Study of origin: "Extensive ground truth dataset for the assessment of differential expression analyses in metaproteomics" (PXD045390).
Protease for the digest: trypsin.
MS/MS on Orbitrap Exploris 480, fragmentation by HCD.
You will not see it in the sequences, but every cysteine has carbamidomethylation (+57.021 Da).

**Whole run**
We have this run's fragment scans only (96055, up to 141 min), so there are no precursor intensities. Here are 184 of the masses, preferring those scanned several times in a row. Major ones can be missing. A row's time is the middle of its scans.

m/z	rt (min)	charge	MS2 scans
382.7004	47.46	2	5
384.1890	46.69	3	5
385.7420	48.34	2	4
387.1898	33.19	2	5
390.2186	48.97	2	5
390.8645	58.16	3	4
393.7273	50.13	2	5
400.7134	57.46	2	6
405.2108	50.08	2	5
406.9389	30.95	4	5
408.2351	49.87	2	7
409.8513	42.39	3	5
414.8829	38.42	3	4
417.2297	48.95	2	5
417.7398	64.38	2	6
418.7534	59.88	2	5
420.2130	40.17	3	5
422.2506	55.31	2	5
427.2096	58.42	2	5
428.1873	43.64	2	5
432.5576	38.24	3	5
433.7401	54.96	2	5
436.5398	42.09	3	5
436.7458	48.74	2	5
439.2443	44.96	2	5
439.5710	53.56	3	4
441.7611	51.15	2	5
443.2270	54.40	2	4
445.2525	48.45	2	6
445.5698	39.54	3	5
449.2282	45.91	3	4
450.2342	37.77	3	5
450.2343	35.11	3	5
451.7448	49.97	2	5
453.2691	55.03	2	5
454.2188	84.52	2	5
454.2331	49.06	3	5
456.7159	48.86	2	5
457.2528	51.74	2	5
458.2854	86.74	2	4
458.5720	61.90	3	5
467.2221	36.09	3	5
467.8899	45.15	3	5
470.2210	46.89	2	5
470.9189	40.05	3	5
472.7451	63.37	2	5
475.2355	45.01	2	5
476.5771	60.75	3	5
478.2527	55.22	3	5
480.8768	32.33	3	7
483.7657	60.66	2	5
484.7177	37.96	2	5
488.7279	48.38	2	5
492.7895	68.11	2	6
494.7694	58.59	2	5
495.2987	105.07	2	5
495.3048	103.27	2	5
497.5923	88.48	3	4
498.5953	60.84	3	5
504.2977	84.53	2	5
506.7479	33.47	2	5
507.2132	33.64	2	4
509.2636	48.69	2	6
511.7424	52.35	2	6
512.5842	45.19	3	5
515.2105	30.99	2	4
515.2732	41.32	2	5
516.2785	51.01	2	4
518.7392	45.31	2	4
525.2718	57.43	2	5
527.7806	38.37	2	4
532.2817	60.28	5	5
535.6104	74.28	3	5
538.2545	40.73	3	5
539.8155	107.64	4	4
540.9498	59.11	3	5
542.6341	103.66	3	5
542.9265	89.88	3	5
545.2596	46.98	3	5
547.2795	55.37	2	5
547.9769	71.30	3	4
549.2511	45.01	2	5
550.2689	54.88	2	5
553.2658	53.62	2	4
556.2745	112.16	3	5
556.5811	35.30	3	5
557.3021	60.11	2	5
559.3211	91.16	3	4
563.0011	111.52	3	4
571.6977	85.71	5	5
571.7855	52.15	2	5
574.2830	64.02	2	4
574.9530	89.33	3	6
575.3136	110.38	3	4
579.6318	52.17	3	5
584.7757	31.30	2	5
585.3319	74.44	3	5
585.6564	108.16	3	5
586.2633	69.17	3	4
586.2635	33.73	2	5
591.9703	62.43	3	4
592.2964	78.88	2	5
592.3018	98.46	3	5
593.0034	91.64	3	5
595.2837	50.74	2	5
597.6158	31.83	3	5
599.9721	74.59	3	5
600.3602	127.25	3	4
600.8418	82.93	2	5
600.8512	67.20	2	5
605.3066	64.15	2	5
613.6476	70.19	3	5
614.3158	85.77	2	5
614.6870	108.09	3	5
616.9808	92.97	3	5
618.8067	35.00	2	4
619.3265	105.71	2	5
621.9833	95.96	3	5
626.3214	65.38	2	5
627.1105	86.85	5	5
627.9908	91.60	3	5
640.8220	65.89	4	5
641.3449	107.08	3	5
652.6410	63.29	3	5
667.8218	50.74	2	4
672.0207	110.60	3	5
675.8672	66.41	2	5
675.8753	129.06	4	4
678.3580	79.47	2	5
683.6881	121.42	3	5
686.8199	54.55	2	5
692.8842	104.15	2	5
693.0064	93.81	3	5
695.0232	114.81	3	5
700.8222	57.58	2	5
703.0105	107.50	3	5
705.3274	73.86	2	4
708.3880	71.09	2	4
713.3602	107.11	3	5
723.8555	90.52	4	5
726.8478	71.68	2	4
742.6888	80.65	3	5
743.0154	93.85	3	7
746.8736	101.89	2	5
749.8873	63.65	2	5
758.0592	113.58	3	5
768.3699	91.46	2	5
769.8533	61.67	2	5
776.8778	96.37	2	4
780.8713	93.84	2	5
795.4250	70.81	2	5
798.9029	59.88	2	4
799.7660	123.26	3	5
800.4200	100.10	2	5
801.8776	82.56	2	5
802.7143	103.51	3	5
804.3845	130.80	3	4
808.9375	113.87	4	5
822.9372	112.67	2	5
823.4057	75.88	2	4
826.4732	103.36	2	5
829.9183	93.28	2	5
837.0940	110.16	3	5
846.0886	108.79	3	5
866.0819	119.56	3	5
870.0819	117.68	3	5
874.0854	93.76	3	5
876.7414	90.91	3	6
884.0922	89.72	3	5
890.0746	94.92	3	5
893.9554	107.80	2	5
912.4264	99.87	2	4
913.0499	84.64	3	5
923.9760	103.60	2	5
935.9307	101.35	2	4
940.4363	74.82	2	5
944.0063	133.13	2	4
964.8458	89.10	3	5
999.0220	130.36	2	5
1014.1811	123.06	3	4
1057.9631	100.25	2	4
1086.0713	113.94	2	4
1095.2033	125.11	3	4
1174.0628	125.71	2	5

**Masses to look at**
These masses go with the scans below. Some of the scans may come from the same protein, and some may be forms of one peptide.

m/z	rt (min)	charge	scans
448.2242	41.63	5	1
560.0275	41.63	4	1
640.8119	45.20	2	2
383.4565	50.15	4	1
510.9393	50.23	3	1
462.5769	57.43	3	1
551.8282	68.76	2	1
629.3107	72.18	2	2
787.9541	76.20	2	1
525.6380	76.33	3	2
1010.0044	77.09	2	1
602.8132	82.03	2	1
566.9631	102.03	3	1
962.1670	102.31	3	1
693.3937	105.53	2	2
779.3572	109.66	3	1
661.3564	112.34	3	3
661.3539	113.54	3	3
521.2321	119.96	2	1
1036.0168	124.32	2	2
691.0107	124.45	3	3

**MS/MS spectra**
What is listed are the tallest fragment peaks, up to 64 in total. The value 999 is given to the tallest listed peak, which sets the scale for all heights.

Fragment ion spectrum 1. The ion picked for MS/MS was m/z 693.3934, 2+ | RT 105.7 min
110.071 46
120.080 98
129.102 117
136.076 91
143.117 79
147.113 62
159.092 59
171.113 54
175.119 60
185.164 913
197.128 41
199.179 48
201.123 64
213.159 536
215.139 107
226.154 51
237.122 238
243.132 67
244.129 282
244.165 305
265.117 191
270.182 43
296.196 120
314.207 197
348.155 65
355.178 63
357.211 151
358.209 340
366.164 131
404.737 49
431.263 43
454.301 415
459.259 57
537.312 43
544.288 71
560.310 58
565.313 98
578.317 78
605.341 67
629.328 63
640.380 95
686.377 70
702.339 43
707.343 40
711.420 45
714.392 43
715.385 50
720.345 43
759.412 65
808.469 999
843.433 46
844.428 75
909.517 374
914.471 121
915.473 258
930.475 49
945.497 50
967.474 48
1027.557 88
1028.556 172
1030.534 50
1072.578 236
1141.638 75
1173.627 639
Top candidate: LVTYTPAWPLPK
Match probability: 0.99
Also possible: none close
Ion assignments:
110.071 46 ?
120.080 98 ?
129.102 117 y1-H2O
136.076 91 imm. Y
143.117 79 ?
147.113 62 y1
159.092 59 imm. W
171.113 54 ?
175.119 60 ?
185.164 913 a2
197.128 41 ?
199.179 48 ?
201.123 64 int VT
213.159 536 b2
215.139 107 ?
226.154 51 y2-H2O
237.122 238 int TY-CO
243.132 67 ?
244.129 282 ?
244.165 305 y2
265.117 191 int TY
270.182 43 ?
296.196 120 b3-H2O
314.207 197 b3
348.155 65 int TYT-H2O
355.178 63 int PAW
357.211 151 ?
358.209 340 ?
366.164 131 int TYT
404.737 49 y7^2
431.263 43 ?
454.301 415 y4
459.259 57 b4-H2O
537.312 43 ?
544.288 71 ?
560.310 58 b5-H2O
565.313 98 int PAWPL
578.317 78 b5
605.341 67 ?
629.328 63 ?
640.380 95 y5
686.377 70 ?
702.339 43 ?
707.343 40 ?
711.420 45 y6
714.392 43 ?
715.385 50 ?
720.345 43 ?
759.412 65 ?
808.469 999 y7
843.433 46 ?
844.428 75 ?
909.517 374 y8
914.471 121 b8-H2O
915.473 258 ?
930.475 49 ?
945.497 50 ?
967.474 48 ?
1027.557 88 ?
1028.556 172 ?
1030.534 50 ?
1072.578 236 y9
1141.638 75 ?
1173.627 639 y10
Likely also present: SGVLIAEGLWPNK (2+, m/z 692.39): 244.13 (b3), 357.21 (b4), 358.21 (y3), 544.29 (y4), 714.39 (y6), 843.43 (y7), 1027.56 (y9)

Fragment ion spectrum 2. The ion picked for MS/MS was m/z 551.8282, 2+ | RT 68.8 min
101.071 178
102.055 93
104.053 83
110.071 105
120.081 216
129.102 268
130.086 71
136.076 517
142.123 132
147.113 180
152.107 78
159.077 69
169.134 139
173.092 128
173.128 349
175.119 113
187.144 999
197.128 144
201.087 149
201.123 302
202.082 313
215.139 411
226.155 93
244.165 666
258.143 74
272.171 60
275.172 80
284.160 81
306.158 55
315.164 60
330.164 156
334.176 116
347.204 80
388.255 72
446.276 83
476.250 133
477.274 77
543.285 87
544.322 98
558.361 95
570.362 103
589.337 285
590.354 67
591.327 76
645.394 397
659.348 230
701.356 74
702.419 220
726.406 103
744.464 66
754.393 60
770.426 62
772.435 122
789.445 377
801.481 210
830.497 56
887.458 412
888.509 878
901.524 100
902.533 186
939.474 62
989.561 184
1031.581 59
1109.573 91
Top candidate: LTSGVSGLLQK
Match probability: 0.99
Also possible: none close
Ion assignments:
101.071 178 imm. Q
102.055 93 ?
104.053 83 ?
110.071 105 ?
120.081 216 ?
129.102 268 y1-H2O
130.086 71 y1-NH3
136.076 517 ?
142.123 132 ?
147.113 180 y1
152.107 78 ?
159.077 69 ?
169.134 139 ?
173.092 128 ?
173.128 349 ?
175.119 113 ?
187.144 999 a2
197.128 144 b2-H2O
201.087 149 ?
201.123 302 ?
202.082 313 ?
215.139 411 b2
226.155 93 ?
244.165 666 ?
258.143 74 y2-NH3
272.171 60 ?
275.172 80 y2
284.160 81 b3-H2O
306.158 55 ?
315.164 60 ?
330.164 156 ?
334.176 116 ?
347.204 80 ?
388.255 72 y3
446.276 83 ?
476.250 133 ?
477.274 77 ?
543.285 87 ?
544.322 98 ?
558.361 95 y5
570.362 103 ?
589.337 285 ?
590.354 67 ?
591.327 76 ?
645.394 397 y6
659.348 230 ?
701.356 74 ?
702.419 220 ?
726.406 103 ?
744.464 66 y7
754.393 60 ?
770.426 62 ?
772.435 122 ?
789.445 377 ?
801.481 210 y8
830.497 56 ?
887.458 412 ?
888.509 878 y9
901.524 100 ?
902.533 186 ?
939.474 62 ?
989.561 184 y10
1031.581 59 ?
1109.573 91 ?
Likely also present: SNLSLIETAR (2+, m/z 552.31): 175.12 (y1), 202.08 (b2), 315.16 (b3), 347.20 (y3), 702.42 (y6), 789.45 (y7), 902.53 (y8)

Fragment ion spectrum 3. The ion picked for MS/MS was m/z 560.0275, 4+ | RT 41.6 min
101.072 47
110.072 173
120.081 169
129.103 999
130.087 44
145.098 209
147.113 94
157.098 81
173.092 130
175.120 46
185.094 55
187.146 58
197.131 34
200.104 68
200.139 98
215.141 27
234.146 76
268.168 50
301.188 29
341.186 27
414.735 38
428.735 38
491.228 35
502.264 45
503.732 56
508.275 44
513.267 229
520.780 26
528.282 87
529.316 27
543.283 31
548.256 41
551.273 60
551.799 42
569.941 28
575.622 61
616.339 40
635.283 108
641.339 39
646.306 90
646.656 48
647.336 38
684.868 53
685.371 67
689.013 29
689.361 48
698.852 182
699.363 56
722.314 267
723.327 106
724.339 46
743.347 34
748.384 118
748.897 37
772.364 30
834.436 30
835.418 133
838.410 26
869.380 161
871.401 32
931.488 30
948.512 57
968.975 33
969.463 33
Top candidate: TAKPDIRPHNTHFSSGPCSK
Match probability: 0.99
Also possible: none close
Ion assignments:
101.072 47 ?
110.072 173 imm. H
120.081 169 imm. F
129.103 999 y1-H2O
130.087 44 y1-NH3
145.098 209 a2
147.113 94 y1
157.098 81 ?
173.092 130 b2
175.120 46 ?
185.094 55 ?
187.146 58 ?
197.131 34 ?
200.104 68 ?
200.139 98 ?
215.141 27 ?
234.146 76 y2
268.168 50 ?
301.188 29 b3
341.186 27 ?
414.735 38 ?
428.735 38 ?
491.228 35 y4
502.264 45 ?
503.732 56 y9^2
508.275 44 ?
513.267 229 b5
520.780 26 ?
528.282 87 ?
529.316 27 ?
543.283 31 ?
548.256 41 y5
551.273 60 ?
551.799 42 ?
569.941 28 ?
575.622 61 y15^3
616.339 40 b11^2
635.283 108 y6
641.339 39 ?
646.306 90 y17^3
646.656 48 ?
647.336 38 ?
684.868 53 b12^2
685.371 67 b12^2 M+1
689.013 29 y18^3
689.361 48 ?
698.852 182 ?
699.363 56 ?
722.314 267 y7
723.327 106 ?
724.339 46 ?
743.347 34 ?
748.384 118 ?
748.897 37 ?
772.364 30 ?
834.436 30 ?
835.418 133 ?
838.410 26 ?
869.380 161 y8
871.401 32 ?
931.488 30 ?
948.512 57 ?
968.975 33 y17^2
969.463 33 ?

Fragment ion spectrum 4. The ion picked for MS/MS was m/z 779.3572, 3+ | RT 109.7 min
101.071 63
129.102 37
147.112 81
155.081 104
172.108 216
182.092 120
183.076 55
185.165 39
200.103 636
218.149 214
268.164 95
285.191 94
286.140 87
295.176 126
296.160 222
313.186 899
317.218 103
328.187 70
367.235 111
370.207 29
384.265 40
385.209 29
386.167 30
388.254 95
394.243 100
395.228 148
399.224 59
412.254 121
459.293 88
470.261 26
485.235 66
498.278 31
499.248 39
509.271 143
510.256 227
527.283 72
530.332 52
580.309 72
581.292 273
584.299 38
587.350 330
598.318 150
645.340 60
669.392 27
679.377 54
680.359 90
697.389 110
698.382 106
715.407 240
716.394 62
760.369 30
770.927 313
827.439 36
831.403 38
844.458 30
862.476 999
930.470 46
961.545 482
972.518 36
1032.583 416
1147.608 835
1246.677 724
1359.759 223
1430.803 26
Top candidate: no reliable match
Some peaks fit a peptide that may have been co-isolated: QAIVDAVFQGAAAVAK (2+, m/z 779.93): 147.11 (y1), 200.10 (b2), 218.15 (y2), 313.19 (b3), 317.22 (y3), 388.25 (y4), 412.25 (b4), 459.29 (y5), 527.28 (b5), 530.33 (y6), 587.35 (y7), 598.32 (b6), 697.39 (b7), 715.41 (y8), 844.46 (b8), 862.48 (y9), 961.55 (y10), 972.52 (b9), 1032.58 (y11), 1147.61 (y12), 1246.68 (y13), 1359.76 (y14), 1430.80 (y15)

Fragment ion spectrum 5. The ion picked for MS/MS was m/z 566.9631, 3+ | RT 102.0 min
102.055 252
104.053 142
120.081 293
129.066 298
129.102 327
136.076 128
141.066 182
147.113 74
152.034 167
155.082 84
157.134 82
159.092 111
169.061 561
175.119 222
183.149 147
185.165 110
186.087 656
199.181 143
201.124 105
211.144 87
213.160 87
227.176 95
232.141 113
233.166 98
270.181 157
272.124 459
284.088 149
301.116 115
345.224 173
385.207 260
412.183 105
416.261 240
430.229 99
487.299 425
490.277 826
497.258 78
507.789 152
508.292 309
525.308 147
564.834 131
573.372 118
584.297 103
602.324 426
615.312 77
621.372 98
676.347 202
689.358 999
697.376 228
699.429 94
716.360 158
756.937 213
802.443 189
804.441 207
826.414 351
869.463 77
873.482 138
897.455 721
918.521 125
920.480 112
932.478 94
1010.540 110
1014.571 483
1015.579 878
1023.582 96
Top candidate: RPGWSLEALSDAALGR
Match probability: 0.90
Also possible: none close
Ion assignments:
102.055 252 imm. E
104.053 142 ?
120.081 293 ?
129.066 298 ?
129.102 327 ?
136.076 128 ?
141.066 182 ?
147.113 74 ?
152.034 167 ?
155.082 84 ?
157.134 82 ?
159.092 111 imm. W
169.061 561 ?
175.119 222 y1
183.149 147 ?
185.165 110 ?
186.087 656 ?
199.181 143 ?
201.124 105 ?
211.144 87 ?
213.160 87 ?
227.176 95 ?
232.141 113 y2
233.166 98 ?
270.181 157 ?
272.124 459 ?
284.088 149 ?
301.116 115 ?
345.224 173 y3
385.207 260 ?
412.183 105 ?
416.261 240 y4
430.229 99 ?
487.299 425 y5
490.277 826 ?
497.258 78 b4
507.789 152 ?
508.292 309 ?
525.308 147 ?
564.834 131 ?
573.372 118 ?
584.297 103 b5
602.324 426 y6
615.312 77 ?
621.372 98 ?
676.347 202 ?
689.358 999 y7
697.376 228 b6
699.429 94 ?
716.360 158 ?
756.937 213 ?
802.443 189 y8
804.441 207 ?
826.414 351 b7
869.463 77 a8
873.482 138 y9
897.455 721 b8
918.521 125 ?
920.480 112 ?
932.478 94 ?
1010.540 110 b9
1014.571 483 ?
1015.579 878 ?
1023.582 96 ?

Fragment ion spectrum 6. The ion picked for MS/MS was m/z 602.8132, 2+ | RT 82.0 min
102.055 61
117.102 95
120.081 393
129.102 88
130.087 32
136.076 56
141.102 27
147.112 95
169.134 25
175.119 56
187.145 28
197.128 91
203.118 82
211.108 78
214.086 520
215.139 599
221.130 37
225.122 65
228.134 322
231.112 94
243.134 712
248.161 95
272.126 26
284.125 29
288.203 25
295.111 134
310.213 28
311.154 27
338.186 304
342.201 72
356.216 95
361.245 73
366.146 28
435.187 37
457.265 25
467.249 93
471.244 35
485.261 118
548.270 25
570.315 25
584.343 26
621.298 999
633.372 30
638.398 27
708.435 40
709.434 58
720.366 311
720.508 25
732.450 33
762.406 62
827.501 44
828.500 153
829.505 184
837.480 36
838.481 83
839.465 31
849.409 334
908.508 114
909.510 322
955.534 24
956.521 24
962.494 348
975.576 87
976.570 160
Top candidate: EILEVPADYR
Match probability: 0.99
Also possible: none close
Ion assignments:
102.055 61 a1
117.102 95 ?
120.081 393 ?
129.102 88 ?
130.087 32 ?
136.076 56 imm. Y
141.102 27 ?
147.112 95 ?
169.134 25 int VP-CO
175.119 56 y1
187.145 28 ?
197.128 91 int VP
203.118 82 ?
211.108 78 ?
214.086 520 ?
215.139 599 a2
221.130 37 ?
225.122 65 b2-H2O
228.134 322 ?
231.112 94 ?
243.134 712 b2
248.161 95 ?
272.126 26 ?
284.125 29 int PAD
288.203 25 ?
295.111 134 ?
310.213 28 ?
311.154 27 y5^2
338.186 304 y2
342.201 72 int LEV
356.216 95 b3
361.245 73 ?
366.146 28 ?
435.187 37 ?
457.265 25 a4
467.249 93 b4-H2O
471.244 35 ?
485.261 118 b4
548.270 25 ?
570.315 25 ?
584.343 26 ?
621.298 999 y5
633.372 30 ?
638.398 27 ?
708.435 40 ?
709.434 58 ?
720.366 311 y6
720.508 25 ?
732.450 33 ?
762.406 62 ?
827.501 44 ?
828.500 153 ?
829.505 184 ?
837.480 36 ?
838.481 83 ?
839.465 31 ?
849.409 334 y7
908.508 114 ?
909.510 322 ?
955.534 24 ?
956.521 24 ?
962.494 348 y8
975.576 87 ?
976.570 160 ?

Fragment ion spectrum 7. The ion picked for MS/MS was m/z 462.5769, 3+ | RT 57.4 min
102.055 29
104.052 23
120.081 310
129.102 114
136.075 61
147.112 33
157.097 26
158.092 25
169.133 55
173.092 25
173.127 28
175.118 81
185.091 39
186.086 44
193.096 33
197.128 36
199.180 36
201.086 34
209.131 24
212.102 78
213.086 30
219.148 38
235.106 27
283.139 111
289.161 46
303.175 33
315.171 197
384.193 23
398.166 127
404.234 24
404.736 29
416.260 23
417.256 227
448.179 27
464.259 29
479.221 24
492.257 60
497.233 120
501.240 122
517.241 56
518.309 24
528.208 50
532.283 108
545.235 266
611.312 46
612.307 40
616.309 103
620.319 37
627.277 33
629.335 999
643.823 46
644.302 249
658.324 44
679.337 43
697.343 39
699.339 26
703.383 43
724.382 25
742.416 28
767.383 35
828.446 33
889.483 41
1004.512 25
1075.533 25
Top candidate: VPNADFIPDNRK
Match probability: 0.99
Also possible: none close
Ion assignments:
102.055 29 ?
104.052 23 ?
120.081 310 imm. F
129.102 114 y1-H2O
136.075 61 ?
147.112 33 y1
157.097 26 ?
158.092 25 int NA-CO
169.133 55 a2
173.092 25 ?
173.127 28 ?
175.118 81 ?
185.091 39 int PD-CO
186.086 44 int NA
193.096 33 ?
197.128 36 b2
199.180 36 ?
201.086 34 ?
209.131 24 y3^2
212.102 78 int PN
213.086 30 int PD
219.148 38 ?
235.106 27 ?
283.139 111 int PNA
289.161 46 ?
303.175 33 ?
315.171 197 y5^2
384.193 23 ?
398.166 127 int PNAD
404.234 24 ?
404.736 29 ?
416.260 23 ?
417.256 227 y3
448.179 27 int NADF
464.259 29 ?
479.221 24 b5-H2O
492.257 60 ?
497.233 120 b5
501.240 122 ?
517.241 56 ?
518.309 24 ?
528.208 50 ?
532.283 108 y4
545.235 266 int PNADF
611.312 46 ?
612.307 40 y5-NH3
616.309 103 a6
620.319 37 ?
627.277 33 b6-NH3
629.335 999 y5
643.823 46 y11^2
644.302 249 b6
658.324 44 ?
679.337 43 ?
697.343 39 ?
699.339 26 ?
703.383 43 ?
724.382 25 ?
742.416 28 y6
767.383 35 ?
828.446 33 ?
889.483 41 y7
1004.512 25 y8
1075.533 25 ?

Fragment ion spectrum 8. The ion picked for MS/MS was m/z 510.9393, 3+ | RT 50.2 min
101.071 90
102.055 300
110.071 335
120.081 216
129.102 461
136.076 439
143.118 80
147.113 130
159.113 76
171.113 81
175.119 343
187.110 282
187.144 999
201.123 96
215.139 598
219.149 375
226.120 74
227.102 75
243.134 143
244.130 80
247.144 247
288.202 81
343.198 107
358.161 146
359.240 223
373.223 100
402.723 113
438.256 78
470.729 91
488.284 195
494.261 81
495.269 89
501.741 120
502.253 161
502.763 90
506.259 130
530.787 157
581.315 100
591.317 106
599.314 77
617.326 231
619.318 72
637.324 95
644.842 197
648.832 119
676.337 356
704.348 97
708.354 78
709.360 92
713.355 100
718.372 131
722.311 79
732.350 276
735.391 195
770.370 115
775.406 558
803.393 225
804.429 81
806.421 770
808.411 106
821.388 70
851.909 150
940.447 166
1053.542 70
Top candidate: LEDIAGTIHAHPTR
Match probability: 0.99
Also possible: none close
Ion assignments:
101.071 90 ?
102.055 300 imm. E
110.071 335 imm. H
120.081 216 ?
129.102 461 ?
136.076 439 ?
143.118 80 ?
147.113 130 ?
159.113 76 ?
171.113 81 ?
175.119 343 y1
187.110 282 y3^2
187.144 999 ?
201.123 96 ?
215.139 598 a2
219.149 375 ?
226.120 74 ?
227.102 75 ?
243.134 143 b2
244.130 80 ?
247.144 247 ?
288.202 81 ?
343.198 107 int IAGT
358.161 146 b3
359.240 223 ?
373.223 100 y3
402.723 113 ?
438.256 78 ?
470.729 91 ?
488.284 195 ?
494.261 81 ?
495.269 89 y9^2
501.741 120 ?
502.253 161 ?
502.763 90 ?
506.259 130 ?
530.787 157 y10^2
581.315 100 y5
591.317 106 ?
599.314 77 b6
617.326 231 ?
619.318 72 b12-H2O^2
637.324 95 ?
644.842 197 y12^2
648.832 119 ?
676.337 356 ?
704.348 97 ?
708.354 78 ?
709.360 92 y13^2
713.355 100 ?
718.372 131 y6
722.311 79 ?
732.350 276 ?
735.391 195 ?
770.370 115 ?
775.406 558 ?
803.393 225 ?
804.429 81 ?
806.421 770 ?
808.411 106 ?
821.388 70 ?
851.909 150 ?
940.447 166 ?
1053.542 70 ?

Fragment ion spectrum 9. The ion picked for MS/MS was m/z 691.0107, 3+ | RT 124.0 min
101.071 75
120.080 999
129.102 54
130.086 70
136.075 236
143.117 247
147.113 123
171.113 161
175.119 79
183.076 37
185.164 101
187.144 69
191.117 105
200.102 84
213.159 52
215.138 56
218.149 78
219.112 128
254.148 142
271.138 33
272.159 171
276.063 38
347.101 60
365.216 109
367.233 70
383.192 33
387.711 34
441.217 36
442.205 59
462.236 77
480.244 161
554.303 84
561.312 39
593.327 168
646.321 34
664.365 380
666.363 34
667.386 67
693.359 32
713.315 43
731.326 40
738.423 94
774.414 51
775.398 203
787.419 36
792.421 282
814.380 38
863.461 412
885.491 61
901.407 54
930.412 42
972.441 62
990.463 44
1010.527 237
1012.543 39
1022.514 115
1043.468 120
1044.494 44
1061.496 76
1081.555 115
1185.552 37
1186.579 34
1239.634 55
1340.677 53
Top candidate: GLTICDATSAAFAQALDFAK
Match probability: 0.99
Also possible: none close
Ion assignments:
101.071 75 imm. Q
120.080 999 imm. F
129.102 54 y1-H2O
130.086 70 y1-NH3
136.075 236 ?
143.117 247 a2
147.113 123 y1
171.113 161 b2
175.119 79 ?
183.076 37 ?
185.164 101 ?
187.144 69 int LT-CO
191.117 105 int AF-CO
200.102 84 int AQ
213.159 52 ?
215.138 56 int LT
218.149 78 y2
219.112 128 int AF
254.148 142 b3-H2O
271.138 33 int AQA
272.159 171 b3
276.063 38 int CD
347.101 60 int CDA
365.216 109 y3
367.233 70 b4-H2O
383.192 33 ?
387.711 34 y7-H2O^2
441.217 36 ?
442.205 59 ?
462.236 77 y4-H2O
480.244 161 y4
554.303 84 ?
561.312 39 ?
593.327 168 y5
646.321 34 ?
664.365 380 y6
666.363 34 ?
667.386 67 ?
693.359 32 ?
713.315 43 ?
731.326 40 ?
738.423 94 ?
774.414 51 y7-H2O
775.398 203 y7-NH3
787.419 36 ?
792.421 282 y7
814.380 38 b8-H2O
863.461 412 y8
885.491 61 ?
901.407 54 b9-H2O
930.412 42 ?
972.441 62 b10-H2O
990.463 44 b10
1010.527 237 y9
1012.543 39 ?
1022.514 115 ?
1043.468 120 ?
1044.494 44 ?
1061.496 76 b11
1081.555 115 y10
1185.552 37 ?
1186.579 34 ?
1239.634 55 y12
1340.677 53 y13

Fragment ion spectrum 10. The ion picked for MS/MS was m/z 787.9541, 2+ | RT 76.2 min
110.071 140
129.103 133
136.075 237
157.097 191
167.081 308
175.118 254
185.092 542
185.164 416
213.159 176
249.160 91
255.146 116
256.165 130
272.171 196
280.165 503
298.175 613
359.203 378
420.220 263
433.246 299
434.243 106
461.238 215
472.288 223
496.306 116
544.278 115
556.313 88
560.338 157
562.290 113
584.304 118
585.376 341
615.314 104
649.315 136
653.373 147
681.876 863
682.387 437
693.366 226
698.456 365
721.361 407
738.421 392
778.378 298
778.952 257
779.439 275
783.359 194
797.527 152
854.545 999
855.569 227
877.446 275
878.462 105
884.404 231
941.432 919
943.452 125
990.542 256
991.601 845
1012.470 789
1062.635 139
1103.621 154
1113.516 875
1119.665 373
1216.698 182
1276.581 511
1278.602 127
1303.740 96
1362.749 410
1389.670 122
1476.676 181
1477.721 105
Top candidate: VLGGEGAHGVIILSPR
Match probability: 0.99
Also possible: none close
Ion assignments:
110.071 140 imm. H
129.103 133 int GV-CO
136.075 237 ?
157.097 191 int GV
167.081 308 int SP-H2O
175.118 254 y1
185.092 542 int SP
185.164 416 a2
213.159 176 b2
249.160 91 ?
255.146 116 y2-NH3
256.165 130 ?
272.171 196 y2
280.165 503 int LSP-H2O
298.175 613 int LSP
359.203 378 y3
420.220 263 ?
433.246 299 ?
434.243 106 ?
461.238 215 ?
472.288 223 y4
496.306 116 y9^2
544.278 115 ?
556.313 88 a7
560.338 157 y11^2
562.290 113 ?
584.304 118 b7
585.376 341 y5
615.314 104 ?
649.315 136 ?
653.373 147 y13^2
681.876 863 y14^2
682.387 437 ?
693.366 226 a8
698.456 365 y6
721.361 407 b8
738.421 392 y15^2
778.378 298 b9
778.952 257 parent-H2O^2
779.439 275 parent-NH3^2
783.359 194 ?
797.527 152 y7
854.545 999 y8
855.569 227 ?
877.446 275 b10
878.462 105 ?
884.404 231 ?
941.432 919 ?
943.452 125 ?
990.542 256 b11
991.601 845 y9
1012.470 789 ?
1062.635 139 y10
1103.621 154 b12
1113.516 875 ?
1119.665 373 y11
1216.698 182 b13
1276.581 511 ?
1278.602 127 ?
1303.740 96 b14
1362.749 410 y14
1389.670 122 ?
1476.676 181 ?
1477.721 105 ?

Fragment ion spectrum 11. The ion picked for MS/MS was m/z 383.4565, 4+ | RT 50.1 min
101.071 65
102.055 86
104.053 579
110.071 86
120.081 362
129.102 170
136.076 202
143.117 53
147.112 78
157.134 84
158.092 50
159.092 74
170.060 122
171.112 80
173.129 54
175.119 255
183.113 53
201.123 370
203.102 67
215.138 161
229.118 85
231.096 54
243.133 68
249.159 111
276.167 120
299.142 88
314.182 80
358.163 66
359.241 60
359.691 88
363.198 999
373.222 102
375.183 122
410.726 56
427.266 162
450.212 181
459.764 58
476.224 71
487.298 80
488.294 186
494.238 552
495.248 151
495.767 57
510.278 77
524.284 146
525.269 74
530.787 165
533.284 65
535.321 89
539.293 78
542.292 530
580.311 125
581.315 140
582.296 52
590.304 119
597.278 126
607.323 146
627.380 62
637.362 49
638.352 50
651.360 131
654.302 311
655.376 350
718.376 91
The same neutral mass as scan 8, at another charge and at about the same time. Recurring here: scan 8's b2, b3, y1, y3, y5, y6 and y10^2.
Top candidate: LEDIAGTIHAHPTR
Match probability: 0.99
Also possible: none close
Ion assignments:
101.071 65 ?
102.055 86 imm. E
104.053 579 ?
110.071 86 imm. H
120.081 362 ?
129.102 170 ?
136.076 202 ?
143.117 53 ?
147.112 78 ?
157.134 84 ?
158.092 50 y1-NH3
159.092 74 ?
170.060 122 ?
171.112 80 ?
173.129 54 ?
175.119 255 y1
183.113 53 ?
201.123 370 ?
203.102 67 ?
215.138 161 a2
229.118 85 ?
231.096 54 ?
243.133 68 b2
249.159 111 ?
276.167 120 y2
299.142 88 ?
314.182 80 ?
358.163 66 b3
359.241 60 ?
359.691 88 y6^2
363.198 999 ?
373.222 102 y3
375.183 122 ?
410.726 56 ?
427.266 162 ?
450.212 181 ?
459.764 58 ?
476.224 71 ?
487.298 80 ?
488.294 186 ?
494.238 552 ?
495.248 151 ?
495.767 57 ?
510.278 77 y4
524.284 146 ?
525.269 74 ?
530.787 165 y10^2
533.284 65 ?
535.321 89 ?
539.293 78 ?
542.292 530 b5
580.311 125 ?
581.315 140 y5
582.296 52 ?
590.304 119 ?
597.278 126 ?
607.323 146 ?
627.380 62 ?
637.362 49 ?
638.352 50 ?
651.360 131 ?
654.302 311 ?
655.376 350 ?
718.376 91 y6

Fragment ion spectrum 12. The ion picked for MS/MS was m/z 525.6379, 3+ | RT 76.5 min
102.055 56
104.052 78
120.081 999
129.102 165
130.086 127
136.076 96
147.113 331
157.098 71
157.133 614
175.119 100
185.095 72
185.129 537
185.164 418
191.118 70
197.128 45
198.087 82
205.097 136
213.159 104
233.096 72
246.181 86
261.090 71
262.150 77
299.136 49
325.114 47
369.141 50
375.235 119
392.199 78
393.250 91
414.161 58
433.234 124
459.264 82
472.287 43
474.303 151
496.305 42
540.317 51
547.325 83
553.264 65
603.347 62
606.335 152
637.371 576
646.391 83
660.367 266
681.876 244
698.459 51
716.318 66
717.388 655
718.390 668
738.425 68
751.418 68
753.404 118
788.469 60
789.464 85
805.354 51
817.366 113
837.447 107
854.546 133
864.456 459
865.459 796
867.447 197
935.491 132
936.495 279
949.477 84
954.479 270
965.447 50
The same neutral mass as scan 10, in a different charge state and at about the same time. Shared peaks include that scan's b2, y1, y4, y6, y8, y9^2, y14^2 and y15^2.
Top candidate: VLGGEGAHGVIILSPR
Match probability: 0.90
Also possible: none close
Ion assignments:
102.055 56 imm. E
104.052 78 ?
120.081 999 ?
129.102 165 ?
130.086 127 ?
136.076 96 ?
147.113 331 ?
157.098 71 ?
157.133 614 ?
175.119 100 y1
185.095 72 ?
185.129 537 ?
185.164 418 a2
191.118 70 ?
197.128 45 ?
198.087 82 ?
205.097 136 ?
213.159 104 b2
233.096 72 ?
246.181 86 ?
261.090 71 ?
262.150 77 ?
299.136 49 ?
325.114 47 ?
369.141 50 ?
375.235 119 ?
392.199 78 ?
393.250 91 ?
414.161 58 ?
433.234 124 ?
459.264 82 ?
472.287 43 y4
474.303 151 ?
496.305 42 y9^2
540.317 51 ?
547.325 83 ?
553.264 65 ?
603.347 62 ?
606.335 152 ?
637.371 576 ?
646.391 83 ?
660.367 266 ?
681.876 244 y14^2
698.459 51 y6
716.318 66 ?
717.388 655 ?
718.390 668 ?
738.425 68 y15^2
751.418 68 ?
753.404 118 ?
788.469 60 ?
789.464 85 ?
805.354 51 ?
817.366 113 ?
837.447 107 ?
854.546 133 y8
864.456 459 ?
865.459 796 ?
867.447 197 ?
935.491 132 ?
936.495 279 ?
949.477 84 ?
954.479 270 ?
965.447 50 ?

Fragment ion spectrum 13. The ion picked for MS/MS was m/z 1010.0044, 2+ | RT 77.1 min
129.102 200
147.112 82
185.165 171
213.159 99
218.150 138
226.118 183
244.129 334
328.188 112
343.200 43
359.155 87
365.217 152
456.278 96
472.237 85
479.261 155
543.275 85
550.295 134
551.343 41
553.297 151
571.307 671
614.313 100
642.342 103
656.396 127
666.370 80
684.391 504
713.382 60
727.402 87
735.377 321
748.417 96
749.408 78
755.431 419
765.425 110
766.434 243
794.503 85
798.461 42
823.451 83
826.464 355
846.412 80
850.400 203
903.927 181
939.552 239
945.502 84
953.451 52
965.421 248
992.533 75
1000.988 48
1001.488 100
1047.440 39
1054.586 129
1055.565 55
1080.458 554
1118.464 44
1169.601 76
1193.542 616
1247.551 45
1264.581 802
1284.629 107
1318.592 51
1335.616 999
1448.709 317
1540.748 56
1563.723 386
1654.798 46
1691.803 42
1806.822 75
Top candidate: IVDKDIAALDDDGQANFAK
Match probability: 0.99
Also possible: none close
Ion assignments:
129.102 200 y1-H2O
147.112 82 y1
185.165 171 a2
213.159 99 b2
218.150 138 y2
226.118 183 ?
244.129 334 int DK
328.188 112 b3
343.200 43 ?
359.155 87 int DKD
365.217 152 y3
456.278 96 b4
472.237 85 int DKDI
479.261 155 y4
543.275 85 ?
550.295 134 y5
551.343 41 ?
553.297 151 b5-H2O
571.307 671 b5
614.313 100 ?
642.342 103 ?
656.396 127 a6
666.370 80 ?
684.391 504 b6
713.382 60 ?
727.402 87 ?
735.377 321 y7
748.417 96 ?
749.408 78 ?
755.431 419 b7
765.425 110 ?
766.434 243 ?
794.503 85 ?
798.461 42 ?
823.451 83 ?
826.464 355 b8
846.412 80 y16^2
850.400 203 y8
903.927 181 y17^2
939.552 239 b9
945.502 84 ?
953.451 52 y18^2
965.421 248 y9
992.533 75 ?
1000.988 48 parent-H2O^2
1001.488 100 parent-NH3^2
1047.440 39 ?
1054.586 129 b10
1055.565 55 ?
1080.458 554 y10
1118.464 44 ?
1169.601 76 b11
1193.542 616 y11
1247.551 45 y12-NH3
1264.581 802 y12
1284.629 107 b12
1318.592 51 y13-NH3
1335.616 999 y13
1448.709 317 y14
1540.748 56 b15
1563.723 386 y15
1654.798 46 b16
1691.803 42 y16
1806.822 75 ?

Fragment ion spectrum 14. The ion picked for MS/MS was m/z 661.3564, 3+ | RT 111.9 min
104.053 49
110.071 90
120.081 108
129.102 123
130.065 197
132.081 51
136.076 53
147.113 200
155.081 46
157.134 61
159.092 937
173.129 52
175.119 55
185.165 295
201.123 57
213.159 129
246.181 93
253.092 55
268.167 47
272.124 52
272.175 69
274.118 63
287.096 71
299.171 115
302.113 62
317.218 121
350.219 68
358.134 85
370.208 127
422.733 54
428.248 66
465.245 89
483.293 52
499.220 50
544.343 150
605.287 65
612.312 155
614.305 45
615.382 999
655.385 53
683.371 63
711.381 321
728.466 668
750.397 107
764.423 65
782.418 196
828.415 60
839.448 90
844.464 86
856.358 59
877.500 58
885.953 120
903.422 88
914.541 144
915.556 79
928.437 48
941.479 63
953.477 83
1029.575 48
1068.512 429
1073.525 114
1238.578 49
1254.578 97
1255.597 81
Top candidate: VIHDFVAGNDWIANLAVK
Match probability: 0.99
Also possible: none close
Ion assignments:
104.053 49 ?
110.071 90 imm. H
120.081 108 imm. F
129.102 123 y1-H2O
130.065 197 ?
132.081 51 ?
136.076 53 ?
147.113 200 y1
155.081 46 ?
157.134 61 ?
159.092 937 imm. W
173.129 52 ?
175.119 55 ?
185.165 295 a2
201.123 57 ?
213.159 129 b2
246.181 93 y2
253.092 55 int HD
268.167 47 ?
272.124 52 ?
272.175 69 ?
274.118 63 int DW-CO
287.096 71 int GND
299.171 115 int IAN
302.113 62 int DW
317.218 121 y3
350.219 68 b3
358.134 85 int AGND
370.208 127 int ANLA
422.733 54 ?
428.248 66 ?
465.245 89 b4
483.293 52 ?
499.220 50 ?
544.343 150 y5
605.287 65 ?
612.312 155 b5
614.305 45 ?
615.382 999 y6
655.385 53 ?
683.371 63 ?
711.381 321 b6
728.466 668 y7
750.397 107 y14-H2O^2
764.423 65 ?
782.418 196 b7
828.415 60 ?
839.448 90 b8
844.464 86 ?
856.358 59 ?
877.500 58 ?
885.953 120 ?
903.422 88 ?
914.541 144 y8
915.556 79 ?
928.437 48 ?
941.479 63 ?
953.477 83 b9
1029.575 48 y9
1068.512 429 b10
1073.525 114 ?
1238.578 49 ?
1254.578 97 b11
1255.597 81 ?

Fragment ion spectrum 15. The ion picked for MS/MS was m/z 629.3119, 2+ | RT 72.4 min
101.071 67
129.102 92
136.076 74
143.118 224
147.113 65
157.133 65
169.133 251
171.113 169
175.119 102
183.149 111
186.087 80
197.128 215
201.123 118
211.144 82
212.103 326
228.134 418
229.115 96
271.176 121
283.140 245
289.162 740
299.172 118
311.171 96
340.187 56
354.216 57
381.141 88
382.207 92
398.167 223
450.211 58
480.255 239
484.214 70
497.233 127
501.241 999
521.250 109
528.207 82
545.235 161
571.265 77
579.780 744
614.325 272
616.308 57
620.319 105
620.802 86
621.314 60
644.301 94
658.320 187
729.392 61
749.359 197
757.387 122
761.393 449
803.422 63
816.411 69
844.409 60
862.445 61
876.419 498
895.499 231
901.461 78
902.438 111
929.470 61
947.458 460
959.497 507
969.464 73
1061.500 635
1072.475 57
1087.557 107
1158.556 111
Compared with scan 7, this peptide measures about 128.10 Da lighter. Shared peaks include that scan's b2, b5 and b6. Shifted by that mass: that scan's y3 to 289.16 (y2 here), y5 to 501.24 (y4 here), y6 to 614.33 (y5 here), y7 to 761.39 (y6 here), y8 to 876.42 (y7 here).
Top candidate: VPNADFIPDNR
Match probability: 0.99
Also possible: none close
Ion assignments:
101.071 67 ?
129.102 92 ?
136.076 74 ?
143.118 224 ?
147.113 65 ?
157.133 65 ?
169.133 251 a2
171.113 169 ?
175.119 102 y1
183.149 111 int IP-CO
186.087 80 int NA
197.128 215 b2
201.123 118 ?
211.144 82 int IP
212.103 326 int PN
228.134 418 ?
229.115 96 ?
271.176 121 ?
283.140 245 int PNA
289.162 740 y2
299.172 118 ?
311.171 96 b3
340.187 56 ?
354.216 57 ?
381.141 88 ?
382.207 92 b4
398.167 223 int PNAD
450.211 58 ?
480.255 239 ?
484.214 70 y4-NH3
497.233 127 b5
501.241 999 y4
521.250 109 ?
528.207 82 ?
545.235 161 int PNADF
571.265 77 y10-NH3^2
579.780 744 y10^2
614.325 272 y5
616.308 57 a6
620.319 105 ?
620.802 86 parent-NH3^2
621.314 60 ?
644.301 94 b6
658.320 187 int PNADFI
729.392 61 a7
749.359 197 ?
757.387 122 b7
761.393 449 y6
803.422 63 ?
816.411 69 ?
844.409 60 ?
862.445 61 ?
876.419 498 y7
895.499 231 ?
901.461 78 ?
902.438 111 ?
929.470 61 ?
947.458 460 y8
959.497 507 ?
969.464 73 b9
1061.500 635 y9
1072.475 57 ?
1087.557 107 ?
1158.556 111 y10
Likely also present: AVGAPIEVAGM(+15.99)AR (2+, m/z 629.34): 171.11 (b2), 228.13 (b3), 299.17 (b4), 450.21 (y4), 521.25 (y5), 620.32 (y6), 749.36 (y7), 862.45 (y8), 959.50 (y9), 1087.56 (y11)

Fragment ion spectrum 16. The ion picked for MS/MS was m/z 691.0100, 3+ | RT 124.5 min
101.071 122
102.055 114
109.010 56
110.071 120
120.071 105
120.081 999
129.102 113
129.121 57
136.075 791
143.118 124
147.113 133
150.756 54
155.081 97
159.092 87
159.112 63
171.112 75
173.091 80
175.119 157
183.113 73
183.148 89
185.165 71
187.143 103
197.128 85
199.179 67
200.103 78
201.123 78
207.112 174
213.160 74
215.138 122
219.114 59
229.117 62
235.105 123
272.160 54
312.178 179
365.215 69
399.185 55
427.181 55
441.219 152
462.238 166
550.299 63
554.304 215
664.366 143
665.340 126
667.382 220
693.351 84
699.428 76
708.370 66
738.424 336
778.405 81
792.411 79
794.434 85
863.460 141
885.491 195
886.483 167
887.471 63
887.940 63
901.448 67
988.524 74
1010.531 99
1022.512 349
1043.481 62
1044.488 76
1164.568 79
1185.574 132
Same precursor as scan 9 and at about the same time. Recurring here: scan 9's b2, b3, y1, y3, y6, y8 and y9.
Top candidate: GLTICDATSAAFAQALDFAK
Match probability: 0.90
Also possible: none close
Ion assignments:
101.071 122 imm. Q
102.055 114 ?
109.010 56 ?
110.071 120 ?
120.071 105 ?
120.081 999 imm. F
129.102 113 y1-H2O
129.121 57 ?
136.075 791 ?
143.118 124 a2
147.113 133 y1
150.756 54 ?
155.081 97 ?
159.092 87 ?
159.112 63 ?
171.112 75 b2
173.091 80 ?
175.119 157 ?
183.113 73 y3^2
183.148 89 ?
185.165 71 ?
187.143 103 ?
197.128 85 ?
199.179 67 ?
200.103 78 ?
201.123 78 y2-NH3
207.112 174 ?
213.160 74 ?
215.138 122 ?
219.114 59 ?
229.117 62 ?
235.105 123 ?
272.160 54 b3
312.178 179 ?
365.215 69 y3
399.185 55 ?
427.181 55 ?
441.219 152 ?
462.238 166 y4-H2O
550.299 63 ?
554.304 215 ?
664.366 143 y6
665.340 126 ?
667.382 220 ?
693.351 84 ?
699.428 76 ?
708.370 66 ?
738.424 336 ?
778.405 81 ?
792.411 79 ?
794.434 85 ?
863.460 141 y8
885.491 195 ?
886.483 167 ?
887.471 63 ?
887.940 63 ?
901.448 67 ?
988.524 74 ?
1010.531 99 y9
1022.512 349 ?
1043.481 62 b11-H2O
1044.488 76 b11-H2O M+1
1164.568 79 ?
1185.574 132 ?

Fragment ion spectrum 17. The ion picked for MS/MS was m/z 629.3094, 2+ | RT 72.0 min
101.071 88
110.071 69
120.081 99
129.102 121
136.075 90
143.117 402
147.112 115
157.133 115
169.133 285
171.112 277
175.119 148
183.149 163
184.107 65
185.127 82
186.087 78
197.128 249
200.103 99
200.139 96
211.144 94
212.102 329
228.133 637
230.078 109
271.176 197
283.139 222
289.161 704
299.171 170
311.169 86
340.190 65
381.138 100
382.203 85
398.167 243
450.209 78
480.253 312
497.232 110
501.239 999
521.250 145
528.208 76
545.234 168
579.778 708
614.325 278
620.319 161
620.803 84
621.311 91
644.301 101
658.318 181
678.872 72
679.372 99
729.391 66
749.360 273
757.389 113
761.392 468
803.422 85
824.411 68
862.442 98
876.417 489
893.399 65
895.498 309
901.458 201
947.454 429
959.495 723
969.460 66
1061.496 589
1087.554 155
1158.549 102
The same precursor as scan 15 and at about the same time. Recurring here: that scan's y4, y5, y6, y7, y8, y9, y10 and y10^2.
Top candidate: VPNADFIPDNR
Match probability: 0.90
Also possible: none close
Ion assignments:
101.071 88 ?
110.071 69 ?
120.081 99 imm. F
129.102 121 ?
136.075 90 ?
143.117 402 ?
147.112 115 ?
157.133 115 ?
169.133 285 a2
171.112 277 ?
175.119 148 y1
183.149 163 int IP-CO
184.107 65 int PN-CO
185.127 82 ?
186.087 78 int NA
197.128 249 b2
200.103 99 ?
200.139 96 ?
211.144 94 int IP
212.102 329 int PN
228.133 637 ?
230.078 109 int DN
271.176 197 ?
283.139 222 int PNA
289.161 704 y2
299.171 170 ?
311.169 86 b3
340.190 65 ?
381.138 100 ?
382.203 85 b4
398.167 243 int PNAD
450.209 78 ?
480.253 312 ?
497.232 110 b5
501.239 999 y4
521.250 145 ?
528.208 76 ?
545.234 168 int PNADF
579.778 708 y10^2
614.325 278 y5
620.319 161 ?
620.803 84 parent-NH3^2
621.311 91 ?
644.301 101 b6
658.318 181 int PNADFI
678.872 72 ?
679.372 99 ?
729.391 66 a7
749.360 273 ?
757.389 113 b7
761.392 468 y6
803.422 85 ?
824.411 68 ?
862.442 98 ?
876.417 489 y7
893.399 65 ?
895.498 309 ?
901.458 201 ?
947.454 429 y8
959.495 723 ?
969.460 66 b9
1061.496 589 y9
1087.554 155 ?
1158.549 102 y10
Likely also present: AVGAPIEVAGM(+15.99)AR (2+, m/z 629.34): 171.11 (b2), 228.13 (b3), 299.17 (b4), 450.21 (y4), 521.25 (y5), 620.32 (y6), 749.36 (y7), 862.44 (y8), 959.50 (y9), 1087.55 (y11)

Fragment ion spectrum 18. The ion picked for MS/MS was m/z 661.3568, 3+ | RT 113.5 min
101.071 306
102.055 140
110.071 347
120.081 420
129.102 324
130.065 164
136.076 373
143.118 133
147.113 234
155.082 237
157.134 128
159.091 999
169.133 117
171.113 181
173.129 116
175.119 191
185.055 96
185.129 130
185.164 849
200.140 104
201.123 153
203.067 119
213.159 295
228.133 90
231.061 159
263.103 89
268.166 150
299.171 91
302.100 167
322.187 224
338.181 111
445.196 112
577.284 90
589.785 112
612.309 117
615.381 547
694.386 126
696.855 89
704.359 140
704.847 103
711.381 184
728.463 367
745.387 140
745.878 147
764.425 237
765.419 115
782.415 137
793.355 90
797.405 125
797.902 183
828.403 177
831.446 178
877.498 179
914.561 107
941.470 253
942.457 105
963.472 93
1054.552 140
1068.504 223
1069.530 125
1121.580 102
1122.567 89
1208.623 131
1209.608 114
The same precursor as scan 14, but 2 min later. Shared peaks include that scan's b5, b6, b7, b10, y1, y6, y7 and y8.
Top candidate: VIHDFVAGNDWIANLAVK
Match probability: 0.90
Also possible: none close
Ion assignments:
101.071 306 ?
102.055 140 ?
110.071 347 imm. H
120.081 420 imm. F
129.102 324 y1-H2O
130.065 164 ?
136.076 373 ?
143.118 133 ?
147.113 234 y1
155.082 237 ?
157.134 128 ?
159.091 999 imm. W
169.133 117 ?
171.113 181 ?
173.129 116 ?
175.119 191 ?
185.055 96 ?
185.129 130 ?
185.164 849 a2
200.140 104 ?
201.123 153 ?
203.067 119 ?
213.159 295 b2
228.133 90 int VAG
231.061 159 ?
263.103 89 ?
268.166 150 ?
299.171 91 int IAN
302.100 167 ?
322.187 224 ?
338.181 111 ?
445.196 112 ?
577.284 90 ?
589.785 112 ?
612.309 117 b5
615.381 547 y6
694.386 126 ?
696.855 89 ?
704.359 140 ?
704.847 103 ?
711.381 184 b6
728.463 367 y7
745.387 140 ?
745.878 147 ?
764.425 237 ?
765.419 115 ?
782.415 137 b7
793.355 90 ?
797.405 125 ?
797.902 183 ?
828.403 177 ?
831.446 178 ?
877.498 179 ?
914.561 107 y8
941.470 253 ?
942.457 105 ?
963.472 93 ?
1054.552 140 ?
1068.504 223 b10
1069.530 125 ?
1121.580 102 ?
1122.567 89 ?
1208.623 131 ?
1209.608 114 ?

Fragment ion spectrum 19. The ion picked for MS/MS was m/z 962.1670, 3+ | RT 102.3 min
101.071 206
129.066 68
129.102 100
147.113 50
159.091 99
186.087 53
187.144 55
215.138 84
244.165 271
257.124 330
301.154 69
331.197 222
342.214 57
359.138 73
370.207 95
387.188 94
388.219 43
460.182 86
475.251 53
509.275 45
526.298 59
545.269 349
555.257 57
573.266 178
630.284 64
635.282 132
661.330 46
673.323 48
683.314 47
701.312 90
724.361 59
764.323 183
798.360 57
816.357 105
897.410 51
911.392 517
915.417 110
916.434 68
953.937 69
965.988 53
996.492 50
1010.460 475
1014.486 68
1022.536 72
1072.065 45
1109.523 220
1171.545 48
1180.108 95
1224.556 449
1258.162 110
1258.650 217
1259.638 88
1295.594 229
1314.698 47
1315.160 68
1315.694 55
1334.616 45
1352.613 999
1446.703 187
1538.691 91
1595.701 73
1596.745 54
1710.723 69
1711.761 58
Top candidate: AGQLGVDTVIVEAGKPGGTCLTVGCIPSK
Match probability: 0.90
Also possible: none close
Ion assignments:
101.071 206 a2
129.066 68 b2
129.102 100 y1-H2O
147.113 50 y1
159.091 99 ?
186.087 53 ?
187.144 55 ?
215.138 84 ?
244.165 271 ?
257.124 330 b3
301.154 69 ?
331.197 222 y3
342.214 57 a4
359.138 73 ?
370.207 95 b4
387.188 94 ?
388.219 43 ?
460.182 86 ?
475.251 53 ?
509.275 45 b6-NH3
526.298 59 b6
545.269 349 ?
555.257 57 ?
573.266 178 ?
630.284 64 ?
635.282 132 ?
661.330 46 y6
673.323 48 ?
683.314 47 ?
701.312 90 ?
724.361 59 b8-H2O
764.323 183 ?
798.360 57 ?
816.357 105 ?
897.410 51 ?
911.392 517 ?
915.417 110 ?
916.434 68 ?
953.937 69 ?
965.988 53 y19^2
996.492 50 ?
1010.460 475 ?
1014.486 68 ?
1022.536 72 y20^2
1072.065 45 y21^2
1109.523 220 ?
1171.545 48 ?
1180.108 95 y23^2
1224.556 449 ?
1258.162 110 y25^2
1258.650 217 ?
1259.638 88 ?
1295.594 229 ?
1314.698 47 y26^2
1315.160 68 ?
1315.694 55 ?
1334.616 45 ?
1352.613 999 ?
1446.703 187 y14
1538.691 91 ?
1595.701 73 ?
1596.745 54 ?
1710.723 69 ?
1711.761 58 ?
Likely also present: LTDGWGADVVFECSGSPK (2+, m/z 962.94): 215.14 (b2), 244.17 (y2), 387.19 (b4), 388.22 (y4), 475.25 (y5), 573.27 (b5), 630.28 (b6), 635.28 (y6), 764.32 (y7), 816.36 (b8), 911.39 (y8), 915.42 (b9), 1010.46 (y9), 1014.49 (b10), 1109.52 (y10), 1224.56 (y11), 1295.59 (y12), 1352.61 (y13), 1538.69 (y14)

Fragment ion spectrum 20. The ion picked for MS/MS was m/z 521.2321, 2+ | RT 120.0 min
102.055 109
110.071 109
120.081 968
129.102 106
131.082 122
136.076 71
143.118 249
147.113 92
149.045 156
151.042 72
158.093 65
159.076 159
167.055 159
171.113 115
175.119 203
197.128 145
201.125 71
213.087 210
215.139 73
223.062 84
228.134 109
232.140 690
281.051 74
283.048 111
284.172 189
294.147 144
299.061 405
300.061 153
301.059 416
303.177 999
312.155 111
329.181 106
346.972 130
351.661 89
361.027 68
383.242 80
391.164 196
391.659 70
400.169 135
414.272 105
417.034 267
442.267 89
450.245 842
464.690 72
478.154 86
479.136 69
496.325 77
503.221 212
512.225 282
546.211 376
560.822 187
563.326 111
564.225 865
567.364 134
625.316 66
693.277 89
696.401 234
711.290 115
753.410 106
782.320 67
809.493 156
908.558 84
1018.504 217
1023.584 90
Top candidate: unidentified
Some peaks fit a peptide that may have been co-isolated: TGLGIPDVLEAIVHK (3+, m/z 521.30): 147.11 (y1), 159.08 (b2), 284.17 (y2), 329.18 (b4), 383.24 (y3), 442.27 (b5), 496.33 (y4), 567.36 (y5), 696.40 (y6), 753.41 (b8), 809.49 (y7), 908.56 (y8), 1023.58 (y9)

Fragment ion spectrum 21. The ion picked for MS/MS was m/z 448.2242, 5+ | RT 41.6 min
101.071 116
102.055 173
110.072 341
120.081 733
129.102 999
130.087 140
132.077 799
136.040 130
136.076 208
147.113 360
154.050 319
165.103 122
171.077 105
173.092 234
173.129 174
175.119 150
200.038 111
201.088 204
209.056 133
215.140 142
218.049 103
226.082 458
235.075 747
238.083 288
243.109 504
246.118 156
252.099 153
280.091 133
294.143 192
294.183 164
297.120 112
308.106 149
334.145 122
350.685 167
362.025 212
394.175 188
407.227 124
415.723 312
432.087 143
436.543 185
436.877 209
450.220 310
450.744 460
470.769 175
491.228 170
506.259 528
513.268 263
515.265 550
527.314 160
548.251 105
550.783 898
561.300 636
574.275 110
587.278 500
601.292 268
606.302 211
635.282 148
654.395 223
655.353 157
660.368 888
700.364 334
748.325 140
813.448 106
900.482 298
The same neutral mass as scan 3, in a different charge state and at about the same time. Recurring here: scan 3's b2, b5, y1, y4, y5 and y6.
Top candidate: TAKPDIRPHNTHFSSGPCSK
Match probability: 0.90
Also possible: none close
Ion assignments:
101.071 116 ?
102.055 173 ?
110.072 341 imm. H
120.081 733 imm. F
129.102 999 y1-H2O
130.087 140 y1-NH3
132.077 799 ?
136.040 130 ?
136.076 208 ?
147.113 360 y1
154.050 319 ?
165.103 122 ?
171.077 105 ?
173.092 234 b2
173.129 174 ?
175.119 150 ?
200.038 111 ?
201.088 204 ?
209.056 133 ?
215.140 142 ?
218.049 103 ?
226.082 458 ?
235.075 747 ?
238.083 288 ?
243.109 504 ?
246.118 156 y4^2
252.099 153 ?
280.091 133 ?
294.143 192 ?
294.183 164 ?
297.120 112 ?
308.106 149 ?
334.145 122 ?
350.685 167 ?
362.025 212 ?
394.175 188 y3
407.227 124 ?
415.723 312 ?
432.087 143 ?
436.543 185 ?
436.877 209 ?
450.220 310 ?
450.744 460 ?
470.769 175 ?
491.228 170 y4
506.259 528 ?
513.268 263 b5
515.265 550 ?
527.314 160 ?
548.251 105 y5
550.783 898 ?
561.300 636 ?
574.275 110 ?
587.278 500 ?
601.292 268 ?
606.302 211 ?
635.282 148 y6
654.395 223 ?
655.353 157 ?
660.368 888 ?
700.364 334 ?
748.325 140 ?
813.448 106 ?
900.482 298 ?
Likely also present: NQAESLIHSSEK (3+, m/z 448.23): 243.11 (b2), 450.22 (y4), 587.28 (y5), 700.36 (y6), 813.45 (y7), 900.48 (y8)

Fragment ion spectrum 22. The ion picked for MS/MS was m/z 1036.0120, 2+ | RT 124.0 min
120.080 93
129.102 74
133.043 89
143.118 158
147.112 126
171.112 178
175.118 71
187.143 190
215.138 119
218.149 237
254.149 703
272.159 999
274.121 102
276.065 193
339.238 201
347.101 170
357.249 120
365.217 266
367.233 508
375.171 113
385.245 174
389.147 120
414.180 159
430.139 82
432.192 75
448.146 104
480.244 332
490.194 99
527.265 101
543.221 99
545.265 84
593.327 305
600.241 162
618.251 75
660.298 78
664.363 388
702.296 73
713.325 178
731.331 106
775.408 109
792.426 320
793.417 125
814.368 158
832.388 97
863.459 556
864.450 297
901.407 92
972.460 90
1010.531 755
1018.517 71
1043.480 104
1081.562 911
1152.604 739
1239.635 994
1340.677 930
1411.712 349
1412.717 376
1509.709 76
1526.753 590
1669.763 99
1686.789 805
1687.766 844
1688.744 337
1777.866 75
The same neutral mass as scan 9, at another charge and at about the same time. Shared peaks include scan 9's y5, y6, y7, y8, y9, y10, y12 and y13.
Top candidate: GLTICDATSAAFAQALDFAK
Match probability: 0.99
Also possible: none close
Ion assignments:
120.080 93 imm. F
129.102 74 y1-H2O
133.043 89 imm. C(cam)
143.118 158 a2
147.112 126 y1
171.112 178 b2
175.118 71 ?
187.143 190 int LT-CO
215.138 119 int LT
218.149 237 y2
254.149 703 b3-H2O
272.159 999 b3
274.121 102 int IC
276.065 193 int CD
339.238 201 ?
347.101 170 int CDA
357.249 120 a4
365.217 266 y3
367.233 508 b4-H2O
375.171 113 int TIC
385.245 174 b4
389.147 120 int ICD
414.180 159 ?
430.139 82 ?
432.192 75 ?
448.146 104 int CDAT
480.244 332 y4
490.194 99 int TICD
527.265 101 b5-H2O
543.221 99 ?
545.265 84 b5
593.327 305 y5
600.241 162 ?
618.251 75 ?
660.298 78 b6
664.363 388 y6
702.296 73 ?
713.325 178 b7-H2O
731.331 106 b7
775.408 109 ?
792.426 320 y7
793.417 125 ?
814.368 158 b8-H2O
832.388 97 b8
863.459 556 y8
864.450 297 ?
901.407 92 b9-H2O
972.460 90 ?
1010.531 755 y9
1018.517 71 ?
1043.480 104 b11-H2O
1081.562 911 y10
1152.604 739 y11
1239.635 994 y12
1340.677 930 y13
1411.712 349 y14
1412.717 376 y14 M+1
1509.709 76 y15-NH3
1526.753 590 y15
1669.763 99 y16-NH3
1686.789 805 y16
1687.766 844 ?
1688.744 337 ?
1777.866 75 ?

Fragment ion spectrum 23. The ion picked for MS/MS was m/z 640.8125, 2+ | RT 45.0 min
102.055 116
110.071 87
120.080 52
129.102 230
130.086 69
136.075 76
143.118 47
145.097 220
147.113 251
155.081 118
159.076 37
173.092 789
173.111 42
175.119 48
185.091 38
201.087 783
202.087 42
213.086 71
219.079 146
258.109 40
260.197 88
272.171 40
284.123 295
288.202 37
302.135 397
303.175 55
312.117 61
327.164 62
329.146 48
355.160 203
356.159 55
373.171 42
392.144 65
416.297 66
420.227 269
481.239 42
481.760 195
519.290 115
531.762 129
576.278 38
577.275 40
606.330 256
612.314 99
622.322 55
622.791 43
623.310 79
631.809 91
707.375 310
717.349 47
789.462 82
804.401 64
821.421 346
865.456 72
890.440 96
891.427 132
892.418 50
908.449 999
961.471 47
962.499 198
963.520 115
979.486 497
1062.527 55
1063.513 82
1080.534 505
Top candidate: AETASNTSVCLK
Match probability: 0.99
Also possible: none close
Ion assignments:
102.055 116 imm. E
110.071 87 ?
120.080 52 ?
129.102 230 y1-H2O
130.086 69 y1-NH3
136.075 76 ?
143.118 47 ?
145.097 220 ?
147.113 251 y1
155.081 118 ?
159.076 37 int AS
173.092 789 a2
173.111 42 ?
175.119 48 ?
185.091 38 ?
201.087 783 b2
202.087 42 ?
213.086 71 ?
219.079 146 ?
258.109 40 ?
260.197 88 y2
272.171 40 ?
284.123 295 b3-H2O
288.202 37 ?
302.135 397 b3
303.175 55 ?
312.117 61 ?
327.164 62 ?
329.146 48 ?
355.160 203 b4-H2O
356.159 55 ?
373.171 42 b4
392.144 65 ?
416.297 66 ?
420.227 269 y3
481.239 42 y9-H2O^2
481.760 195 ?
519.290 115 y4
531.762 129 y10-H2O^2
576.278 38 ?
577.275 40 ?
606.330 256 y5
612.314 99 ?
622.322 55 ?
622.791 43 ?
623.310 79 ?
631.809 91 parent-H2O^2
707.375 310 y6
717.349 47 ?
789.462 82 ?
804.401 64 ?
821.421 346 y7
865.456 72 ?
890.440 96 y8-H2O
891.427 132 y8-NH3
892.418 50 ?
908.449 999 y8
961.471 47 y9-H2O
962.499 198 ?
963.520 115 ?
979.486 497 y9
1062.527 55 y10-H2O
1063.513 82 y10-NH3
1080.534 505 y10

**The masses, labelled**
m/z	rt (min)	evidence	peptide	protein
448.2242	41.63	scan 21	TAKPDIRPHNTHFSSGPCSK	serC
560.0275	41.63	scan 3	TAKPDIRPHNTHFSSGPCSK	serC
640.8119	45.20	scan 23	AETASNTSVCLK	serC
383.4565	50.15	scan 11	LEDIAGTIHAHPTR	lpdV
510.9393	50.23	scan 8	LEDIAGTIHAHPTR	lpdV
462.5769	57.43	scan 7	VPNADFIPDNRK	serC
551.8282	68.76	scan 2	LTSGVSGLLQK	lpdV
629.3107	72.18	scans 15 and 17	VPNADFIPDNR	serC
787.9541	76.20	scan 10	VLGGEGAHGVIILSPR	serC
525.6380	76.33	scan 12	VLGGEGAHGVIILSPR	serC
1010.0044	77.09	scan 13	IVDKDIAALDDDGQANFAK	serC
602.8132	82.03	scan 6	EILEVPADYR	serC
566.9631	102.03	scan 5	RPGWSLEALSDAALGR	serC
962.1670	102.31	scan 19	AGQLGVDTVIVEAGKPGGTCLTVGCIPSK	lpdV
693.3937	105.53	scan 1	LVTYTPAWPLPK	serC
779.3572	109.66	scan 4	unlabelled	-
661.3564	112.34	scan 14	VIHDFVAGNDWIANLAVK	serC
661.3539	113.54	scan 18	VIHDFVAGNDWIANLAVK	serC
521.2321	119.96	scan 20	unlabelled	-
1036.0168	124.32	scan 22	GLTICDATSAAFAQALDFAK	serC
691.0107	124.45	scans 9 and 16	GLTICDATSAAFAQALDFAK	serC

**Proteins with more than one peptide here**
- Scans 1, 3, 5, 6, 7, 9, 10, 12, 13, 14, 15, 16, 17, 18, 21, 22 and 23: 11 peptides of phosphoserine transaminase (serC, Q1MC80, Rhizobium johnstonii). These scans cover residues 4-39, 59-68, 153-184, 195-210, 215-226 and 283-331 of its 392 residues.
- Scans 2, 8, 11 and 19: 3 peptides of Dihydrolipoyl dehydrogenase (lpdV, Q1M7J8, Rhizobium johnstonii). These scans cover residues 24-52, 99-109 and 434-447 of its 465 residues.